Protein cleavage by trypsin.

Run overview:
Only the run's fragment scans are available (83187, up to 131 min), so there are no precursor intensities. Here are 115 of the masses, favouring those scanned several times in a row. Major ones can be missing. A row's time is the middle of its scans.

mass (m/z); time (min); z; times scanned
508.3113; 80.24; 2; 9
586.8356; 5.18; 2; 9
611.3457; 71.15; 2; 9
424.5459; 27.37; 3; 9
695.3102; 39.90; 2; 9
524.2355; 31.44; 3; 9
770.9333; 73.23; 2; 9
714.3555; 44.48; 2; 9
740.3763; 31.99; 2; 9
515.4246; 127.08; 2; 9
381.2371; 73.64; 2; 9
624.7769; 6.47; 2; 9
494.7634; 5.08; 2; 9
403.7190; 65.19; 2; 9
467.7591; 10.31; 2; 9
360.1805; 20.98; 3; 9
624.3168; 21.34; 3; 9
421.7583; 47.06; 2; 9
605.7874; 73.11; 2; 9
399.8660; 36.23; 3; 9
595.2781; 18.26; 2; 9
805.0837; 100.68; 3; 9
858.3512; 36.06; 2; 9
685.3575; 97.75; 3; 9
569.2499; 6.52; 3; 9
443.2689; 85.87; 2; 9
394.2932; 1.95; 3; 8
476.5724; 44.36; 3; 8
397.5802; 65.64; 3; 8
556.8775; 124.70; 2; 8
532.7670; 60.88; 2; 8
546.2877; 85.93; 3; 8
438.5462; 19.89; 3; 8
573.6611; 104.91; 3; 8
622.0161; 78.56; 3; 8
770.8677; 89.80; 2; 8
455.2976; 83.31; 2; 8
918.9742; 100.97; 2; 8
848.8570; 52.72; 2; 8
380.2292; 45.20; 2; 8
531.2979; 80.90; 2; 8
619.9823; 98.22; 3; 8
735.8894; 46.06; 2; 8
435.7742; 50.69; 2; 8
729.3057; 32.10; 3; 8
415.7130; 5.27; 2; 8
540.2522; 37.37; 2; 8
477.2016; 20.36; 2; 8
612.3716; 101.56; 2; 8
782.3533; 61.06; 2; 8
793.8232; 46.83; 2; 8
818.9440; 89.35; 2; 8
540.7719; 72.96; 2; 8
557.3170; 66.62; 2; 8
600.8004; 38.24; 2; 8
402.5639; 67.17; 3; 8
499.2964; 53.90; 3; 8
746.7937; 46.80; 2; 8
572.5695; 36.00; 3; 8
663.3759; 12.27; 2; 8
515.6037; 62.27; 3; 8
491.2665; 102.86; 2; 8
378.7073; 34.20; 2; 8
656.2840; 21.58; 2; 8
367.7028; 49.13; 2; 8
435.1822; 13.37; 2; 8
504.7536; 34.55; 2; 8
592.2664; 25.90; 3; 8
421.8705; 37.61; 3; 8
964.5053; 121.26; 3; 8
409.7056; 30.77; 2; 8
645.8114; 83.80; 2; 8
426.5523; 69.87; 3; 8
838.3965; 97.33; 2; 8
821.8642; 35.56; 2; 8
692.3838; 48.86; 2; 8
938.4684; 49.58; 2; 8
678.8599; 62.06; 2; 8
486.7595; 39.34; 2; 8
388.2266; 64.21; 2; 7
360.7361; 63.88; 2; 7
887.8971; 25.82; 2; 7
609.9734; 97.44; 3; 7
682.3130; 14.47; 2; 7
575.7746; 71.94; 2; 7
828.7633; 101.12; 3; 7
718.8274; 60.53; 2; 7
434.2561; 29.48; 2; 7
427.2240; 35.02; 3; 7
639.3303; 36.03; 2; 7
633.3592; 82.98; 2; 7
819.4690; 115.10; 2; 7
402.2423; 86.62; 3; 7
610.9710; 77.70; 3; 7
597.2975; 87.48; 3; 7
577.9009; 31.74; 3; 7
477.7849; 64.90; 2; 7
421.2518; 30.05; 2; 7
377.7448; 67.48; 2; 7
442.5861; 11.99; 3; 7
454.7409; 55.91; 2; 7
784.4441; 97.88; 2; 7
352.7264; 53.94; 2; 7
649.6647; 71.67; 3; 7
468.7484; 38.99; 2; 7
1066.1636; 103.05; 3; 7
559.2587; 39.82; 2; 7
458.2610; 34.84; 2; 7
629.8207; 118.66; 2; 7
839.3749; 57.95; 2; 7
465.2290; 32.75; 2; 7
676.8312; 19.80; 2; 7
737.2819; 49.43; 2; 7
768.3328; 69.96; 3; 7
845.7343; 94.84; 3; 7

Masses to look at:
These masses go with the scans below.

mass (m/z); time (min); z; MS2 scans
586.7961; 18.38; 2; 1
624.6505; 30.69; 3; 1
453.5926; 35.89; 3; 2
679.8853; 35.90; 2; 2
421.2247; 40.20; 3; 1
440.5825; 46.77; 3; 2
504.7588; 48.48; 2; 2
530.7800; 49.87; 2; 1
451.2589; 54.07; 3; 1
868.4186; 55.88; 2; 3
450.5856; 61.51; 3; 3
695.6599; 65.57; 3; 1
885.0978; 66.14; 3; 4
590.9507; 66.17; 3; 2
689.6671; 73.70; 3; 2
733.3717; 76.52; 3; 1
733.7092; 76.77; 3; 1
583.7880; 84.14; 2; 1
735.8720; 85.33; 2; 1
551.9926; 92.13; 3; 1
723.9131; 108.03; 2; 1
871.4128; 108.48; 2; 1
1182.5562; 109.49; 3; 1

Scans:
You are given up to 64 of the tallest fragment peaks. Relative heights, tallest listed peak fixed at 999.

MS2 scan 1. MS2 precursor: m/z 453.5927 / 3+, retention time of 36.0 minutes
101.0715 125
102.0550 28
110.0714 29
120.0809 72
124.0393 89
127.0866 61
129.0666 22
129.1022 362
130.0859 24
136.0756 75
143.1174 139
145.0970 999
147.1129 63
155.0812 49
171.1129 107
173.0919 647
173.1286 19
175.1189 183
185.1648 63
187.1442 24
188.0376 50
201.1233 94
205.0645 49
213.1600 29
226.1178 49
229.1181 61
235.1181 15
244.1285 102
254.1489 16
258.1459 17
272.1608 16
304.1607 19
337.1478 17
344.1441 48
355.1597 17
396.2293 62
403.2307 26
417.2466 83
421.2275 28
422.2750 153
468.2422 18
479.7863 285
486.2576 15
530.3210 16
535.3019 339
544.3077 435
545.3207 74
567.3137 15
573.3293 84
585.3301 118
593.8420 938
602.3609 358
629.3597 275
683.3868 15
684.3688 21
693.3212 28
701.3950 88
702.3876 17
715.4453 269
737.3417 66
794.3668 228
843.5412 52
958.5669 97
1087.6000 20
Candidates:
1) TAVEDKLGKLER (prob. 99%)
Annotated peaks: 102.06 (immonium E), 143.12 (AV-CO internal), 145.10 (a2), 155.08 (b2-H2O), 171.11 (AV internal), 173.09 (b2), 175.12 (y1), 201.12 (VE-CO internal), 229.12 (VE internal), 244.13 (DK internal), 254.15 (b3-H2O), 272.16 (b3), 304.16 (y2), 344.14 (VED internal), 396.23 (y10+++), 417.25 (y3), 422.28 (y7++), 479.79 (y8++), 486.26 (EDKL internal), 535.30 (y9-H2O++), 544.31 (y9++), 585.33 (y5-NH3), 593.84 (y10++), 602.36 (y5), 629.36 (y11++), 715.45 (y6), 843.54 (y7), 958.57 (y8), 1087.60 (y9)

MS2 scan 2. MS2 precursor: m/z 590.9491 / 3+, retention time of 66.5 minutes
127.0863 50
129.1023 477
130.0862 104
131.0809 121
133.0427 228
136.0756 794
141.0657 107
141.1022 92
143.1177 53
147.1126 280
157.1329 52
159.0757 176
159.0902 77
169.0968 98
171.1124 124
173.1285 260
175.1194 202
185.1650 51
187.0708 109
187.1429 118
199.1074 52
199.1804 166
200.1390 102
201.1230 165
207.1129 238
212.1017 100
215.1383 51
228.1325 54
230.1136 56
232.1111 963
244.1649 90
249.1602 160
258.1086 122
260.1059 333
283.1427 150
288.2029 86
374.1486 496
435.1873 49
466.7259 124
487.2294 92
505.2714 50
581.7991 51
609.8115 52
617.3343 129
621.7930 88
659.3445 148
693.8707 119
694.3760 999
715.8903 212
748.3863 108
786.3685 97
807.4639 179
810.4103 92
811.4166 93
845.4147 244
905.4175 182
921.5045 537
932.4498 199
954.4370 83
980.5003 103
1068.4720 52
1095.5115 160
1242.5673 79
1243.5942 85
Candidates:
1) GTADAIFYSPAHEYTK (prob. 90%)
Annotated peaks: 129.10 (y1-H2O), 130.09 (y1-NH3), 131.08 (a2), 136.08 (immonium Y), 141.07 (b2-H2O), 147.11 (y1), 159.08 (b2), 212.10 (b3-H2O), 230.11 (b3), 258.11 (ADA internal), 466.73 (y8++), 621.79 (y10++), 845.41 (y7), 932.45 (y8), 1095.51 (y9), 1242.57 (y10)

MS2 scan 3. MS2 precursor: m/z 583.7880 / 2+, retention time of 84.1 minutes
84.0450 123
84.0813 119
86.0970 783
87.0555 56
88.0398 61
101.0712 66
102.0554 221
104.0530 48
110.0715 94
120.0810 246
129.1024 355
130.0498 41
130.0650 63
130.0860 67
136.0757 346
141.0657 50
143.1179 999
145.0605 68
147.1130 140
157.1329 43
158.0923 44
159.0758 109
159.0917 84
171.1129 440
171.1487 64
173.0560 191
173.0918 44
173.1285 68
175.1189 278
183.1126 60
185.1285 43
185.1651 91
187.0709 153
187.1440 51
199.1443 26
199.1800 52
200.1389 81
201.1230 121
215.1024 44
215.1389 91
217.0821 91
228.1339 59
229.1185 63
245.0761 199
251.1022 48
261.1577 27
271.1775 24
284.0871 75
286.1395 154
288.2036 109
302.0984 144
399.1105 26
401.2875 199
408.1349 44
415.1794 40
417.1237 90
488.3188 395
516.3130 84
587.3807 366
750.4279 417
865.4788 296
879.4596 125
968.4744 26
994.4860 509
Candidates:
1) DGEDYVSIIR (prob. 99%)
Annotated peaks: 84.05 (immonium E-H2O), 86.10 (immonium L/I), 88.04 (a1), 102.06 (immonium E), 136.08 (immonium Y), 145.06 (a2), 158.09 (y1-NH3), 173.06 (b2), 175.12 (y1), 271.18 (y2-NH3), 284.09 (b3-H2O), 288.20 (y2), 302.10 (b3), 399.11 (b4-H2O), 401.29 (y3), 417.12 (b4), 488.32 (y4), 865.48 (y7)

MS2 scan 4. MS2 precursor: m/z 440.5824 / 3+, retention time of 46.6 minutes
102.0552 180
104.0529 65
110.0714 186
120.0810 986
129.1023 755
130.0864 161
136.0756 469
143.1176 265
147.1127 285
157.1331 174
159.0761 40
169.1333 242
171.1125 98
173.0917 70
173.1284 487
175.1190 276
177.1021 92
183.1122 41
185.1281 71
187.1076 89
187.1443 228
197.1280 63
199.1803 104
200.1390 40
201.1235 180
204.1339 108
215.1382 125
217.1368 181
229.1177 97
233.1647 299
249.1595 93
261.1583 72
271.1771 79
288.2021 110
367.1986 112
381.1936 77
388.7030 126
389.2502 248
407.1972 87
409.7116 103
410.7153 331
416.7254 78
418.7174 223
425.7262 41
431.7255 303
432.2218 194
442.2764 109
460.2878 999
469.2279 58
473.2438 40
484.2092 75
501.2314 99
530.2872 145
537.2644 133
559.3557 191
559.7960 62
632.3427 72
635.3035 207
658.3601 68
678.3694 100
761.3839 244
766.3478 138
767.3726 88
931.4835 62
Candidates:
1) FLKENEVATIR (prob. 99%)
Annotated peaks: 102.06 (immonium E), 120.08 (immonium F), 175.12 (y1), 233.16 (a2), 261.16 (b2), 271.18 (y2-NH3), 288.20 (y2), 381.19 (b6++), 389.25 (b3), 442.28 (y4-H2O), 460.29 (y4), 501.23 (KENE internal), 530.29 (y9++), 559.36 (y5), 632.34 (b5), 761.38 (b6), 931.48 (b8)

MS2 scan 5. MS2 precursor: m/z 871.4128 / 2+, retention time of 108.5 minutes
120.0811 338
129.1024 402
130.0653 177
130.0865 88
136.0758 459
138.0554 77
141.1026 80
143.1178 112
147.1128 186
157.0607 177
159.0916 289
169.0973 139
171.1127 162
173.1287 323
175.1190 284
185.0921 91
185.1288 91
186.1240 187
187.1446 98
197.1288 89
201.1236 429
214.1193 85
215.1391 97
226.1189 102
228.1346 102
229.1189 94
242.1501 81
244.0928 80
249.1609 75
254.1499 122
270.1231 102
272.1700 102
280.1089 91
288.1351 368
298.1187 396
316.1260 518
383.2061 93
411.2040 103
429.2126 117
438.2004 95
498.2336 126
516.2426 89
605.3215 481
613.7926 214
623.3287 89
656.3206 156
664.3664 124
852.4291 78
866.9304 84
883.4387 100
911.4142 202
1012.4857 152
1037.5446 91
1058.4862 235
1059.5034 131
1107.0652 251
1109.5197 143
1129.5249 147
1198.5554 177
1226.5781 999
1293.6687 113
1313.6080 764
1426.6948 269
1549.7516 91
Candidates:
1) TVDLDWENLGFNYR (prob. 50%)
2) TVDLDWENIGFNYR (prob. 50%)
The sequence fits with Ile and with Leu.
Annotated peaks (top candidate): 120.08 (immonium F), 136.08 (immonium Y), 159.09 (immonium W), 173.13 (a2), 175.12 (y1), 201.12 (b2), 498.23 (y8-NH3++), 656.32 (y5), 883.44 (y7), 1012.49 (y8), 1198.56 (y9), 1313.61 (y10), 1426.69 (y11)

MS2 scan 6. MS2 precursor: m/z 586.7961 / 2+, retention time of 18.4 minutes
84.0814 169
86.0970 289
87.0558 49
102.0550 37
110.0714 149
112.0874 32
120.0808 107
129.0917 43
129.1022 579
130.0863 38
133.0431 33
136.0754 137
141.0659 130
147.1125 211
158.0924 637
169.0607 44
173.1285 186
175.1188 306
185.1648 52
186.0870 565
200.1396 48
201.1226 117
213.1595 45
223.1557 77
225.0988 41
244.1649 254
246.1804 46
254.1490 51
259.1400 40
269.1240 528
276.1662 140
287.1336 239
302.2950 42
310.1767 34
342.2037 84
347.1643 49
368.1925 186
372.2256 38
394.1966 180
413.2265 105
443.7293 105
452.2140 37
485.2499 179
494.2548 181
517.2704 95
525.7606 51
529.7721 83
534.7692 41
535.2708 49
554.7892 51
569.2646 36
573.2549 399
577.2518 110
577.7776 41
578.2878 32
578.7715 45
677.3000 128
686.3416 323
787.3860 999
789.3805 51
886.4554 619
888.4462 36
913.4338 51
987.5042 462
Candidates:
1) NATVTIC(cam)HTR (prob. 99%)
Annotated peaks: 86.10 (immonium L/I), 87.06 (a1), 110.07 (immonium H), 112.09 (immonium R-NH3), 133.04 (immonium C(cam)), 158.09 (a2), 169.06 (b2-NH3), 173.13 (TV-CO internal), 175.12 (y1), 186.09 (b2), 201.12 (TV internal), 259.14 (a3), 269.12 (b3-H2O), 276.17 (y2), 287.13 (b3), 368.19 (b4-H2O), 394.20 (y6++), 413.23 (y3), 443.73 (y7++), 485.25 (y8-H2O++), 494.25 (y8++), 529.77 (y9++), 573.25 (y4), 686.34 (y5), 787.39 (y6), 886.46 (y7), 987.50 (y8)

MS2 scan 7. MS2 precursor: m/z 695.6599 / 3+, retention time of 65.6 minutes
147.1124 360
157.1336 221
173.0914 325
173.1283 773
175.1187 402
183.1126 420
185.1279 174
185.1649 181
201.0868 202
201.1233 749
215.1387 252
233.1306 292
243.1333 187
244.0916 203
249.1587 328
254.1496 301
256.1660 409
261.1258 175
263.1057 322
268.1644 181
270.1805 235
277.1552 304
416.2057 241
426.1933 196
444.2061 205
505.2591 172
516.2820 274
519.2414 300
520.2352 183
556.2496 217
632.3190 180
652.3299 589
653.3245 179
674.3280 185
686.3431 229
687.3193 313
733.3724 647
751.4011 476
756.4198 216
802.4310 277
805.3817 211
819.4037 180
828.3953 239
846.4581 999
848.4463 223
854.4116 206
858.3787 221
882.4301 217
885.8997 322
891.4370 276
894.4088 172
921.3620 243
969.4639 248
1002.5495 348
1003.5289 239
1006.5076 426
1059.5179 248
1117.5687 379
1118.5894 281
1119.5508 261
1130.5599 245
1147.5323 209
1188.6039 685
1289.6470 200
Candidates:
1) VGVIYIGDEN(deam)EGYTAAHM(ox)K as its M+1 isotope (prob. 35%)
Annotated peaks: 147.11 (y1), 256.17 (b3), 556.25 (y5-NH3), 674.33 (y6), 858.38 (y15++), 894.41 (y8)

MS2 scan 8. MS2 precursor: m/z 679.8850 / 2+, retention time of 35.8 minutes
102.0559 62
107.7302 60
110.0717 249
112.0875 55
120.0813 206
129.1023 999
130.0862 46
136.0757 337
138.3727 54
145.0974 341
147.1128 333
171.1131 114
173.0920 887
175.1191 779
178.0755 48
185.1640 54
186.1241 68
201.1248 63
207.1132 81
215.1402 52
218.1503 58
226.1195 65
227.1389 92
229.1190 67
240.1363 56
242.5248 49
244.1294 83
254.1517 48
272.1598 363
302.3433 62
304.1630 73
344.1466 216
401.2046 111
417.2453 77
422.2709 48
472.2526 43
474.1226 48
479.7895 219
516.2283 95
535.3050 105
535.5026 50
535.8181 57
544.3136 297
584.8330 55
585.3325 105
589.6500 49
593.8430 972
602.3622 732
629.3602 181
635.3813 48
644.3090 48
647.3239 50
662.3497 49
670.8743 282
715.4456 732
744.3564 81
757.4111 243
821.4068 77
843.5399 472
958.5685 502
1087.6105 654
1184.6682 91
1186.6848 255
Same neutral mass as scan 1, in a different charge state and at about the same time. Recurring here: that scan's y7, y7++, y8, y8++, y9, y9++, y10++ and y11++.
Candidates:
1) TAVEDKLGKLER (prob. 99%)
Annotated peaks: 102.06 (immonium E), 112.09 (immonium R-NH3), 145.10 (a2), 171.11 (AV internal), 173.09 (b2), 175.12 (y1), 186.12 (GK internal), 201.12 (VE-CO internal), 229.12 (VE internal), 244.13 (DK internal), 254.15 (b3-H2O), 272.16 (b3), 304.16 (y2), 344.15 (VED internal), 401.20 (b4), 417.25 (y3), 422.27 (y7++), 479.79 (y8++), 516.23 (b5), 535.31 (y9-H2O++), 544.31 (y9++), 584.83 (y10-H2O++), 585.33 (y5-NH3), 593.84 (y10++), 602.36 (y5), 629.36 (y11++), 670.87 (prec-H2O++), 715.45 (y6), 757.41 (b7), 843.54 (y7), 958.57 (y8), 1087.61 (y9), 1184.67 (b11), 1186.68 (y10)

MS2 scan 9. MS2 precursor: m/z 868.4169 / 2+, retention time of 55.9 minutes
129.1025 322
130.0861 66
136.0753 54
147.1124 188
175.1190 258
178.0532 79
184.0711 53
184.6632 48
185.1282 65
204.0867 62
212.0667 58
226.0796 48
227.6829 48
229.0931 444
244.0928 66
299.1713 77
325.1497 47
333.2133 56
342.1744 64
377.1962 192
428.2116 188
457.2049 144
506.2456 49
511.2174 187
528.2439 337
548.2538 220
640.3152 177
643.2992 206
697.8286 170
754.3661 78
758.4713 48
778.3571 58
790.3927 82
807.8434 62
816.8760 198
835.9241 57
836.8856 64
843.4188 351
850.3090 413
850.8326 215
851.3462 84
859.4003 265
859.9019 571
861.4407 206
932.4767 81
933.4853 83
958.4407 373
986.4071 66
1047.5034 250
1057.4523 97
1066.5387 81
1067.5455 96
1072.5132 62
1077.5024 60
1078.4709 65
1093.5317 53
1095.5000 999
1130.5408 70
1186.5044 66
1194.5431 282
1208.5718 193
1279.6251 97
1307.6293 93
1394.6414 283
Candidates:
1) NNLDAIHDTVHEMAR (prob. 99%)
Annotated peaks: 175.12 (y1), 212.07 (b2-NH3), 229.09 (b2), 325.15 (b3-NH3), 342.17 (b3), 377.20 (y3), 457.20 (b4), 511.22 (b5-NH3), 528.24 (b5), 548.25 (y9++), 640.32 (y11++), 643.30 (y5), 697.83 (y12++), 754.37 (y13++), 843.42 (y7), 859.40 (prec-H2O++), 859.90 (prec-NH3++), 958.44 (y8), 1078.47 (y9-NH3), 1093.53 (b10), 1095.50 (y9), 1279.63 (y11), 1394.64 (y12)
Likely co-fragmented peptide: LANEIM(ox)DAANNTGASVK/2 at m/z 867.92, with 147.11 (y1), 185.13 (b2), 299.17 (b3), 333.21 (y3), 428.21 (b4), 861.44 (y9), 932.48 (y10), 1047.50 (y11), 1194.54 (y12), 1307.63 (y13)

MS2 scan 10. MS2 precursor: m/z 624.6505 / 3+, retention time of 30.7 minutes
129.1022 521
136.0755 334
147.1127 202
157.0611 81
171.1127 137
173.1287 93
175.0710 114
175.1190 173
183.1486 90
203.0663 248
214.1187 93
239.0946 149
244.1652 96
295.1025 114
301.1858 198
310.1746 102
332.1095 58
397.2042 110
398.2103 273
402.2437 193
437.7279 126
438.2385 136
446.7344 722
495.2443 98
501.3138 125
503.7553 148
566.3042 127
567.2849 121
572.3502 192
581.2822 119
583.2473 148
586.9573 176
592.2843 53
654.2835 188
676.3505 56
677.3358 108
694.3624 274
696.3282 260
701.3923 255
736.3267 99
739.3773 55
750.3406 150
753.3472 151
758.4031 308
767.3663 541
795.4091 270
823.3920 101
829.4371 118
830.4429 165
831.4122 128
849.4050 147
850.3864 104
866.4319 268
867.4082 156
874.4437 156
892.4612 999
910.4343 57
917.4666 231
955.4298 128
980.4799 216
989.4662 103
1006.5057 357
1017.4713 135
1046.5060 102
Candidates:
1) LPGNQGEAVNPTQQHGPK (prob. 98%)
Annotated peaks: 129.10 (y1-H2O), 147.11 (y1), 171.11 (AV internal), 183.15 (a2), 214.12 (VN internal), 244.17 (y2), 301.19 (y3), 398.21 (y7++), 437.73 (y8-H2O++), 446.73 (y8++), 495.24 (y9-NH3++), 503.76 (y9++), 566.30 (y5), 567.28 (b6), 583.25 (PGNQGE internal), 586.96 (y17+++), 592.28 (PTQQH internal), 677.34 (y6-NH3), 694.36 (y6), 696.33 (b7), 750.34 (b8-NH3), 767.37 (b8), 795.41 (y7), 849.41 (b9-NH3), 866.43 (b9), 874.44 (y8-H2O), 892.46 (y8), 980.48 (b10), 1006.51 (y9)

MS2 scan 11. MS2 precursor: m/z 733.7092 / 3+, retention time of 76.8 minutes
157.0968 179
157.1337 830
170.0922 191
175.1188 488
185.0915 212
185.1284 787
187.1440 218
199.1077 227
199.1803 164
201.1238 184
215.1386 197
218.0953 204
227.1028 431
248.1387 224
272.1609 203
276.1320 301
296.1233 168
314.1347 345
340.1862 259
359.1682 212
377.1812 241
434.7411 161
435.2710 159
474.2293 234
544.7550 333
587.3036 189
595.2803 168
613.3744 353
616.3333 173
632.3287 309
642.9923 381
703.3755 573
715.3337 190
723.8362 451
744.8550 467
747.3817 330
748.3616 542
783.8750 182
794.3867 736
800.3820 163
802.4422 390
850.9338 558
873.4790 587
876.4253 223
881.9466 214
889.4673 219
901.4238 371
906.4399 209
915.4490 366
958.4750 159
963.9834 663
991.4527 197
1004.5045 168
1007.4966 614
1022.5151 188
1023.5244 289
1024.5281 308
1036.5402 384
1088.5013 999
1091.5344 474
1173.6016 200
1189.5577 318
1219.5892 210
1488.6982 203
Candidates:
1) ALSPEIVGEEHYAVATEVQR as its M+1 isotope (prob. 99%)
Annotated peaks: 157.10 (VG internal), 157.13 (a2), 175.12 (y1), 185.09 (SP internal), 185.13 (b2), 199.11 (PE-CO internal), 201.12 (LS internal), 227.10 (PE internal), 272.16 (b3), 296.12 (SPE-H2O internal), 314.13 (SPE internal), 340.19 (PEI internal), 587.30 (y10++), 632.33 (y5), 642.99 (y17+++), 703.38 (y6), 744.86 (y13++), 794.39 (y14++), 802.44 (y7), 850.93 (y15++), 873.48 (y8), 906.44 (y16-H2O++), 915.45 (y16++), 963.98 (y17++), 1007.50 (y18++), 1036.54 (y9), 1173.60 (y10), 1488.70 (y13)

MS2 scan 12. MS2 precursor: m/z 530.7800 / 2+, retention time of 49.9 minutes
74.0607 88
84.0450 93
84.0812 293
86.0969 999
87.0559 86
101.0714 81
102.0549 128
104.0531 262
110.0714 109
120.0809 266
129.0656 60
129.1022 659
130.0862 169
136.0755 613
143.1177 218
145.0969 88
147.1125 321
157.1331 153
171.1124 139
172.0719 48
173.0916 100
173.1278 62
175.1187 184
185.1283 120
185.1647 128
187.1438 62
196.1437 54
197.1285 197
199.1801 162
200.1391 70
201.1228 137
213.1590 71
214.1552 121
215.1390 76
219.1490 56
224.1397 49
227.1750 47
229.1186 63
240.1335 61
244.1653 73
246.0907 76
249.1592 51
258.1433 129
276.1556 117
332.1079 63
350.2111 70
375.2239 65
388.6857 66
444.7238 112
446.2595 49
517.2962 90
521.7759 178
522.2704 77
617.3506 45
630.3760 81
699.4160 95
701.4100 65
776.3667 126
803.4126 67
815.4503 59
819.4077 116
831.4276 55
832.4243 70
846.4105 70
Candidates:
1) QLSDELVEK (prob. 85%)
Annotated peaks: 84.05 (immonium E-H2O), 84.08 (immonium K-NH3), 86.10 (immonium L/I), 101.07 (a1), 102.05 (immonium E), 129.10 (y1-H2O), 130.09 (y1-NH3), 147.11 (y1), 214.16 (a2), 224.14 (b2-H2O), 258.14 (y2-H2O), 276.16 (y2), 332.11 (SDE internal), 375.22 (y3), 521.78 (prec-H2O++), 522.27 (prec-NH3++), 617.35 (y5), 819.41 (y7)

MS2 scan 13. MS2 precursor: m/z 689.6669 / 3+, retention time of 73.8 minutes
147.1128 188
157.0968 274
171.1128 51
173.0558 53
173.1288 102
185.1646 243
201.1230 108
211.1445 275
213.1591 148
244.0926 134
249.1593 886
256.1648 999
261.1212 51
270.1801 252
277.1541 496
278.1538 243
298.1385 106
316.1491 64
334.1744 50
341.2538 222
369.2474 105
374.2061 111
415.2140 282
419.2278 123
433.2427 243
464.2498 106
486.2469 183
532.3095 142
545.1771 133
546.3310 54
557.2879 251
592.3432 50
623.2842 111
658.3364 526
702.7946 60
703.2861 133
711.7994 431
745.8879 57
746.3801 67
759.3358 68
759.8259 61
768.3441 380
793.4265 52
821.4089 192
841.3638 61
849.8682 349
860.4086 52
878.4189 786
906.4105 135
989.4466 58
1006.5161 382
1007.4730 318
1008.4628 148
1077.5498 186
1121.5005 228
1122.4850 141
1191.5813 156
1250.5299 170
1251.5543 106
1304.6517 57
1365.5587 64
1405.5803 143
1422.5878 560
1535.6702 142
Candidates:
1) VGVIYIGDENEGYTAAHMK (prob. 99%)
Annotated peaks: 147.11 (y1), 157.10 (b2), 171.11 (IG internal), 173.06 (GD internal), 185.16 (VI-CO internal), 213.16 (VI internal), 244.09 (EN internal), 249.16 (IY-CO internal), 256.16 (b3), 270.18 (GVI internal), 277.15 (IY internal), 278.15 (y2), 334.17 (YIG internal), 341.25 (a4), 369.25 (b4), 415.21 (y3), 433.24 (GVIY internal), 486.25 (y4), 532.31 (b5), 557.29 (y5), 658.34 (y6), 702.79 (y13-H2O++), 703.29 (y13-NH3++), 711.80 (y13++), 759.34 (y14-H2O++), 759.83 (y14-NH3++), 768.34 (y14++), 821.41 (y7), 841.36 (y15-NH3++), 849.87 (y15++), 860.41 (y8-H2O), 878.42 (y8), 906.41 (y16++), 989.45 (y9-H2O), 1007.47 (y9), 1121.50 (y10), 1250.53 (y11), 1365.56 (y12), 1405.58 (y13-NH3), 1422.59 (y13), 1535.67 (y14)

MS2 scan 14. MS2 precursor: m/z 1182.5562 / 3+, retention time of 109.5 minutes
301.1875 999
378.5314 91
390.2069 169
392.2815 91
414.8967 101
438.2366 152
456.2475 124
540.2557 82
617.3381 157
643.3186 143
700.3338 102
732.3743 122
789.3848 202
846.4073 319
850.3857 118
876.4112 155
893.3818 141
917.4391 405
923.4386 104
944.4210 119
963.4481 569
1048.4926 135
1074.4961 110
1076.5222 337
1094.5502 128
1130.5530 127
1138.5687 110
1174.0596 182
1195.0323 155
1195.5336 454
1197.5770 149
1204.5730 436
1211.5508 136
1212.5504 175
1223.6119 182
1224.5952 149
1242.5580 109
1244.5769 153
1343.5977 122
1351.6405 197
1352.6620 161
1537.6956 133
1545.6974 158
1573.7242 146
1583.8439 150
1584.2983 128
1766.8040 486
Candidates:
1) GTPTVWWDIVPNSDKC(cam)EIYAYMAGGGC(cam)TLPGK as its M+2 isotope (prob. 90%)
Annotated peaks: 301.19 (y3), 438.24 (b5-H2O), 456.25 (b5), 732.37 (y7), 789.38 (y8), 846.41 (y9), 917.44 (y10), 1048.49 (y11), 1195.03 (y22++), 1195.53 (y22++ M+1), 1211.55 (y12), 1212.55 (y12 M+1), 1244.58 (y23++)

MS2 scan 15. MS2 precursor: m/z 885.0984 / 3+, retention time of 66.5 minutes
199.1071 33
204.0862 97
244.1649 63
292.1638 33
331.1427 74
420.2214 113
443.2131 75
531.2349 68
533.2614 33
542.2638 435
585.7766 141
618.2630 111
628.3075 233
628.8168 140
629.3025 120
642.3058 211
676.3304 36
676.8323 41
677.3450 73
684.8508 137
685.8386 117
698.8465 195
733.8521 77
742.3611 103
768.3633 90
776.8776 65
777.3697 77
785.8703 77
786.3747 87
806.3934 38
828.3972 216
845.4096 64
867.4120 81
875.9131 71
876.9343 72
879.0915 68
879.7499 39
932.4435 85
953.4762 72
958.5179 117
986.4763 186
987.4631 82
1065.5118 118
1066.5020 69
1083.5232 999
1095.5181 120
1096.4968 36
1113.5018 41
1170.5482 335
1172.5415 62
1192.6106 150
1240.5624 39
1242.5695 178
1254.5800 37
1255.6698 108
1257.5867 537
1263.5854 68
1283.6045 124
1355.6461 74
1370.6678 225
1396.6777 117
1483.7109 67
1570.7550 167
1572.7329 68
Candidates:
1) KYQKEEFC(cam)GLLSSPTGPLSSC(cam)HK (prob. 99%)
Annotated peaks: 199.11 (PT internal), 292.16 (b2), 331.14 (C(cam)GL internal), 420.22 (b3), 443.21 (y8++), 531.23 (y4), 533.26 (y10-H2O++), 542.26 (y10++), 618.26 (y5), 629.30 (y12++), 642.31 (b10++), 676.83 (y13-H2O++), 685.84 (y13++), 698.85 (b11++), 733.85 (b12-NH3++), 742.36 (b12++), 776.88 (b13-H2O++), 777.37 (b13-NH3++), 785.87 (b13++), 786.37 (b13++ M+1), 806.39 (b6), 828.40 (y7), 867.41 (y8-H2O), 875.91 (b15-H2O++), 879.09 (prec-H2O+++), 953.48 (b7), 986.48 (y9), 1065.51 (y10-H2O), 1066.50 (y10-NH3), 1083.52 (y10), 1113.50 (b8), 1172.54 (y21-H2O++), 1240.56 (y12-NH3), 1254.58 (y22-NH3++), 1257.59 (y12), 1283.60 (b10), 1370.67 (y13), 1396.68 (b11), 1483.71 (b12), 1570.76 (b13)

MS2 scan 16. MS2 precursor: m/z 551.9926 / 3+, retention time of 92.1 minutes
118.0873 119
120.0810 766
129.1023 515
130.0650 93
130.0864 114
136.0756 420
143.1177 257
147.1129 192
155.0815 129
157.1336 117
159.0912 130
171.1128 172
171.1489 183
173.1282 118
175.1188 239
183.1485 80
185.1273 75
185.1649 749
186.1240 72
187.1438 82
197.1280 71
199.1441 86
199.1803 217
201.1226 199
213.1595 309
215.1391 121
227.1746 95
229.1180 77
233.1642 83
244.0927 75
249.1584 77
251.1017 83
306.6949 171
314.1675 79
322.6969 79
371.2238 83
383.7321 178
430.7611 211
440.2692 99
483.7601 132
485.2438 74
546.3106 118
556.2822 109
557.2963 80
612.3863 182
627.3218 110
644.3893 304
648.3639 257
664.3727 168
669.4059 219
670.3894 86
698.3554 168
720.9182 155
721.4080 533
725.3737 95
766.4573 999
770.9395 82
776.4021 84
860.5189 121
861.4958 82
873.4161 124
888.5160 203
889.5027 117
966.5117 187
Candidates:
1) LVFRQPFPGPGLGIR (prob. 99%)
Annotated peaks: 120.08 (immonium F), 143.12 (GL-CO internal), 155.08 (PG internal), 171.11 (GL internal), 175.12 (y1), 185.16 (a2), 213.16 (b2), 306.69 (y6++), 322.70 (b5++), 371.22 (b6++), 383.73 (y8++), 546.31 (prec-NH3+++), 612.39 (y6), 644.39 (b5), 669.41 (y7), 721.41 (y13++), 766.46 (y8), 770.94 (y14++), 860.52 (a7), 888.52 (b7)

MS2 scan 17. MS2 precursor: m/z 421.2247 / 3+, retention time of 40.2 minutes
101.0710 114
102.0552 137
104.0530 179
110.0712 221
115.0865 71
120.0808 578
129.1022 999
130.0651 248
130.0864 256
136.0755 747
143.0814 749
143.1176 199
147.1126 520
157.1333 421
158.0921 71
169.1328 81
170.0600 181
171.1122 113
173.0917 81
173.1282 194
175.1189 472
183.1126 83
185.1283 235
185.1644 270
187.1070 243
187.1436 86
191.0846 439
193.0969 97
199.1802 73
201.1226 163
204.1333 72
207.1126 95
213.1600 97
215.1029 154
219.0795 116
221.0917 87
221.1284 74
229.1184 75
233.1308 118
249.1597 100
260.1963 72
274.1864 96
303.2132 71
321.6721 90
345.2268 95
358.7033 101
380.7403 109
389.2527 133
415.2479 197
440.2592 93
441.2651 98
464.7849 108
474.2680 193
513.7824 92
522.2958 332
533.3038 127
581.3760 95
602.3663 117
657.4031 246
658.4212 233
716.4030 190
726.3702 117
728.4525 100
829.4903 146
Candidates:
1) SMDVLNKEAVR (prob. 99%)
Annotated peaks: 102.06 (immonium E), 104.05 (immonium M), 158.09 (y1-NH3), 175.12 (y1), 191.08 (a2), 219.08 (b2), 274.19 (y2), 345.23 (y3), 358.70 (y6++), 415.25 (y7++), 464.78 (y8++), 474.27 (y4), 513.78 (y9-NH3++), 522.30 (y9++), 602.37 (y5), 716.40 (y6), 829.49 (y7)

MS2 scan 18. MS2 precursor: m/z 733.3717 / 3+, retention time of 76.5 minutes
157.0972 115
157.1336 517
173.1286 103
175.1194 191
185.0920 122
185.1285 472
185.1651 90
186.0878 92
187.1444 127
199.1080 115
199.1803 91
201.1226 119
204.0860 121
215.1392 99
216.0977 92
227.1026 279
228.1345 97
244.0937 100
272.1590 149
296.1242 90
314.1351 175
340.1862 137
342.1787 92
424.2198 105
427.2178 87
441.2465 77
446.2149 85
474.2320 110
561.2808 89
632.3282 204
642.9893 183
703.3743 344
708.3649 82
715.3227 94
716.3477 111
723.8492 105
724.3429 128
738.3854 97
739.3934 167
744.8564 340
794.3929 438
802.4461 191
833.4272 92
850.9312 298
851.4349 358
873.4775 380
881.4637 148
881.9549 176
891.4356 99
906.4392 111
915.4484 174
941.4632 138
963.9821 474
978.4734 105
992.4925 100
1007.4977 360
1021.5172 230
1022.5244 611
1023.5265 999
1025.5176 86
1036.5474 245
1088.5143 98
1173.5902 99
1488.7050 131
Candidates:
1) ALSPEIVGEEHYAVATEVQR (prob. 99%)
Annotated peaks: 157.10 (VG internal), 157.13 (a2), 173.13 (LS-CO internal), 175.12 (y1), 185.09 (SP internal), 185.13 (b2), 199.11 (PE-CO internal), 201.12 (LS internal), 227.10 (PE internal), 228.13 (VQ internal), 272.16 (b3), 296.12 (SPE-H2O internal), 314.14 (SPE internal), 340.19 (PEI internal), 427.22 (LSPE internal), 632.33 (y5), 642.99 (y17+++), 703.37 (y6), 716.35 (y12++), 744.86 (y13++), 794.39 (y14++), 802.45 (y7), 850.93 (y15++), 851.43 (y15++ M+1), 873.48 (y8), 906.44 (y16-H2O++), 915.45 (y16++), 963.98 (y17++), 1007.50 (y18++), 1025.52 (b10), 1036.55 (y9), 1173.59 (y10), 1488.71 (y13)

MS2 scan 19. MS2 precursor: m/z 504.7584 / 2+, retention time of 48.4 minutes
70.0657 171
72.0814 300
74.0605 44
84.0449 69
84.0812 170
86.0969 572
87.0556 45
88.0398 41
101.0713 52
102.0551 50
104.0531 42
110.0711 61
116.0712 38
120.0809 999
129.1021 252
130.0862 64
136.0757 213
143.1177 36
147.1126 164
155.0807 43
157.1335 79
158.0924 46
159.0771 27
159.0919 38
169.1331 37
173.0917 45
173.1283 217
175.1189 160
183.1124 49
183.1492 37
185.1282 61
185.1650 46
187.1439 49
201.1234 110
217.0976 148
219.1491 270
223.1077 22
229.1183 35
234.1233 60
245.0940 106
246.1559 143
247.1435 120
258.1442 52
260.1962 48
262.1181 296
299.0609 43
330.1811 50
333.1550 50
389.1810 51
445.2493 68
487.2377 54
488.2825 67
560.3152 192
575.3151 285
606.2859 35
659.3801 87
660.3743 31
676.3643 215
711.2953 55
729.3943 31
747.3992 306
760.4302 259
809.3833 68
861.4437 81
Candidates:
1) FNATSLEAR (prob. 99%)
Annotated peaks: 74.06 (immonium T), 84.04 (immonium E-H2O), 86.10 (immonium L/I), 87.06 (immonium N), 102.06 (immonium E), 120.08 (immonium F), 155.08 (AT-H2O internal), 158.09 (y1-NH3), 173.09 (AT internal), 173.13 (SL-CO internal), 175.12 (y1), 183.11 (SL-H2O internal), 201.12 (SL internal), 234.12 (a2), 245.09 (b2-NH3), 246.16 (y2), 262.12 (b2), 333.16 (b3), 488.28 (y4), 575.32 (y5), 676.36 (y6), 729.39 (y7-H2O), 747.40 (y7), 861.44 (y8)

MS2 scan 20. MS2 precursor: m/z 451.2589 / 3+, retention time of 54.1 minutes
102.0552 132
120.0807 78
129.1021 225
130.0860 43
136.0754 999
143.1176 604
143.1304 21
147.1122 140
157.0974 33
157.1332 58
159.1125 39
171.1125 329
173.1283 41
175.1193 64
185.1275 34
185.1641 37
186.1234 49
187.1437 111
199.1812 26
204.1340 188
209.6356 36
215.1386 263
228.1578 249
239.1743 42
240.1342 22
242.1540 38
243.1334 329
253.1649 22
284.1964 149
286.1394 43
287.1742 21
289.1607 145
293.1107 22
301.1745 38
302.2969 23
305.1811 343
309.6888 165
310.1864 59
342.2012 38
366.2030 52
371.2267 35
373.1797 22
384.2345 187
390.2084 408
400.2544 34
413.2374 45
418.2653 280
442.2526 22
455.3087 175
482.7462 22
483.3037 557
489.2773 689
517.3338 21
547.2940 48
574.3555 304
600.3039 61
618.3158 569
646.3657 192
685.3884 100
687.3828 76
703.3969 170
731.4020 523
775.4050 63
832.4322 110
Candidates:
1) VRDLYEGVLTGK as its M+2 isotope (prob. 90%)
Annotated peaks: 102.06 (immonium E), 120.08 (b2-NH3++), 129.10 (y1-H2O), 130.09 (y1-NH3), 136.08 (immonium Y), 147.11 (y1), 186.12 (y2-H2O), 204.13 (y2), 209.64 (y4++), 286.14 (EGV internal), 287.17 (y3-H2O), 305.18 (y3), 371.23 (GVLT internal), 400.25 (y4-H2O), 418.27 (y4), 517.33 (y5), 574.36 (y6), 685.39 (y7-H2O), 703.40 (y7)

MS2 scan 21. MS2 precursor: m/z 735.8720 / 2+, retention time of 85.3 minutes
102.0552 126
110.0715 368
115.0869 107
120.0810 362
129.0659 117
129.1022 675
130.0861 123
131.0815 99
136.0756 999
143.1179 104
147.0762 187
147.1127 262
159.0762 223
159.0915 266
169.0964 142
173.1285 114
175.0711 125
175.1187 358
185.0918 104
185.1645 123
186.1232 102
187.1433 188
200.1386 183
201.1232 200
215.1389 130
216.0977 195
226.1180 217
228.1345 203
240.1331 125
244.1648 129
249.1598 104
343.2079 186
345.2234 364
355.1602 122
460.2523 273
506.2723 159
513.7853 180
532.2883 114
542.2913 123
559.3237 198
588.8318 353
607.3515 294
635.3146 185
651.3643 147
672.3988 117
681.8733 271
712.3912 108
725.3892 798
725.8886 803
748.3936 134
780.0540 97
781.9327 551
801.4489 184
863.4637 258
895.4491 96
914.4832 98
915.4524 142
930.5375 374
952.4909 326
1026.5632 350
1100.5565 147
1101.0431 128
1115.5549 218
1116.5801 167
Candidates:
1) INQYGFIEAPYR (prob. 99%)
Annotated peaks: 102.06 (immonium E), 120.08 (immonium F), 136.08 (immonium Y), 175.12 (y1), 200.14 (a2), 228.13 (b2), 506.27 (y4), 635.31 (y5), 748.39 (y6), 952.49 (y8), 1115.55 (y9)

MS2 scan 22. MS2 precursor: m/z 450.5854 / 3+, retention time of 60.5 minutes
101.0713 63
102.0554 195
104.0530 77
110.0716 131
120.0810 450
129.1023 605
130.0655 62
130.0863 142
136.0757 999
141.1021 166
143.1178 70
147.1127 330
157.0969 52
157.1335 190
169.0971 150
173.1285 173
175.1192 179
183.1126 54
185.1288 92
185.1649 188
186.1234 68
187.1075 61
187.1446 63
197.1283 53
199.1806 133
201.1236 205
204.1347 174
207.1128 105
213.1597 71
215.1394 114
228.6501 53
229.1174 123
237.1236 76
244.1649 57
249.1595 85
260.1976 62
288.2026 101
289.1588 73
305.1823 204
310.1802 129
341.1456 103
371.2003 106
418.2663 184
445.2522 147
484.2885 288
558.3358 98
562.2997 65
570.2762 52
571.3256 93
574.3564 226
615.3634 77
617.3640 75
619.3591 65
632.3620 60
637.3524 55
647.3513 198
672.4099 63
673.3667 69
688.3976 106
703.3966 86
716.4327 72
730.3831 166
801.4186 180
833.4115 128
Candidates:
1) VRDLYEGVLTGK (prob. 99%)
Annotated peaks: 102.06 (immonium E), 120.08 (b2-NH3++), 129.10 (y1-H2O), 130.09 (y1-NH3), 136.08 (immonium Y), 147.11 (y1), 157.10 (GV internal), 185.16 (VL-CO internal), 186.12 (y2-H2O), 187.11 (y2-NH3), 187.14 (LT-CO internal), 197.13 (LT-H2O internal), 201.12 (y4-NH3++), 204.13 (y2), 213.16 (VL internal), 215.14 (LT internal), 229.12 (DL internal), 305.18 (y3), 371.20 (b3), 418.27 (y4), 484.29 (b4), 574.36 (y6), 619.36 (a5), 647.35 (b5), 703.40 (y7), 833.41 (b7)

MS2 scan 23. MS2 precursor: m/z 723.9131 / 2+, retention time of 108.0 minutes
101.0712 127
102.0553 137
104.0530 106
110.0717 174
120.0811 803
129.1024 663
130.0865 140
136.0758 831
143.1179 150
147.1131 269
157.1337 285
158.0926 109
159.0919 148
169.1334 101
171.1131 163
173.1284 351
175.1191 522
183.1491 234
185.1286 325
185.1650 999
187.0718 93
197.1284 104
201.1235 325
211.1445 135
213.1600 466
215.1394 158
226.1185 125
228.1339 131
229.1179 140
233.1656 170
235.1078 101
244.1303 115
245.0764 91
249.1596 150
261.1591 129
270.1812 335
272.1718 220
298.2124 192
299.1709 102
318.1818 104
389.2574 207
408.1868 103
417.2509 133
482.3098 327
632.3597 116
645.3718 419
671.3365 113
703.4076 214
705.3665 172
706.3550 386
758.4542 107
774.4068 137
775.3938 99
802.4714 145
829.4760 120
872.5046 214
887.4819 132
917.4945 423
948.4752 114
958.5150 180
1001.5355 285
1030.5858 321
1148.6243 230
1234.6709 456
Candidates:
1) VIGFIDVATAELAK (prob. 99%)
Annotated peaks: 102.06 (immonium E), 120.08 (immonium F), 129.10 (y1-H2O), 130.09 (y1-NH3), 147.11 (y1), 185.17 (a2), 201.12 (y2-NH3), 213.16 (b2), 226.12 (ATA-H2O internal), 244.13 (ATA internal), 270.18 (b3), 318.18 (IGF internal), 389.26 (a4), 417.25 (b4), 632.36 (y6), 645.37 (b6), 703.41 (y7), 802.47 (y8), 917.49 (y9), 1030.59 (y10), 1234.67 (y12)

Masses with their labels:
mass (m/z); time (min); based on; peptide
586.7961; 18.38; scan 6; NATVTIC(cam)HTR
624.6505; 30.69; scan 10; LPGNQGEAVNPTQQHGPK
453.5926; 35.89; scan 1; TAVEDKLGKLER
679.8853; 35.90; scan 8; TAVEDKLGKLER
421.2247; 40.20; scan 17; SMDVLNKEAVR
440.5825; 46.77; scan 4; FLKENEVATIR
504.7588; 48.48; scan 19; FNATSLEAR
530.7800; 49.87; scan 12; QLSDELVEK
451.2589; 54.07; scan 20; VRDLYEGVLTGK as its M+2 isotope
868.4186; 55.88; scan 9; NNLDAIHDTVHEMAR
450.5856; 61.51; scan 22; VRDLYEGVLTGK
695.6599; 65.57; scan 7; VGVIYIGDEN(deam)EGYTAAHM(ox)K as its M+1 isotope (only a guess)
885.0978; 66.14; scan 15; KYQKEEFC(cam)GLLSSPTGPLSSC(cam)HK
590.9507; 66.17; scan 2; GTADAIFYSPAHEYTK
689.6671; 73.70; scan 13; VGVIYIGDENEGYTAAHMK
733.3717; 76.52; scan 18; ALSPEIVGEEHYAVATEVQR
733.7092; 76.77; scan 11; ALSPEIVGEEHYAVATEVQR as its M+1 isotope
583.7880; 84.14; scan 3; DGEDYVSIIR
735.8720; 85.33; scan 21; INQYGFIEAPYR
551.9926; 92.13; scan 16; LVFRQPFPGPGLGIR
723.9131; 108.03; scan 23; VIGFIDVATAELAK
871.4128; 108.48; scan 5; TVDLDWENLGFNYR (I or L uncertain)
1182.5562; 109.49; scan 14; GTPTVWWDIVPNSDKC(cam)EIYAYMAGGGC(cam)TLPGK as its M+2 isotope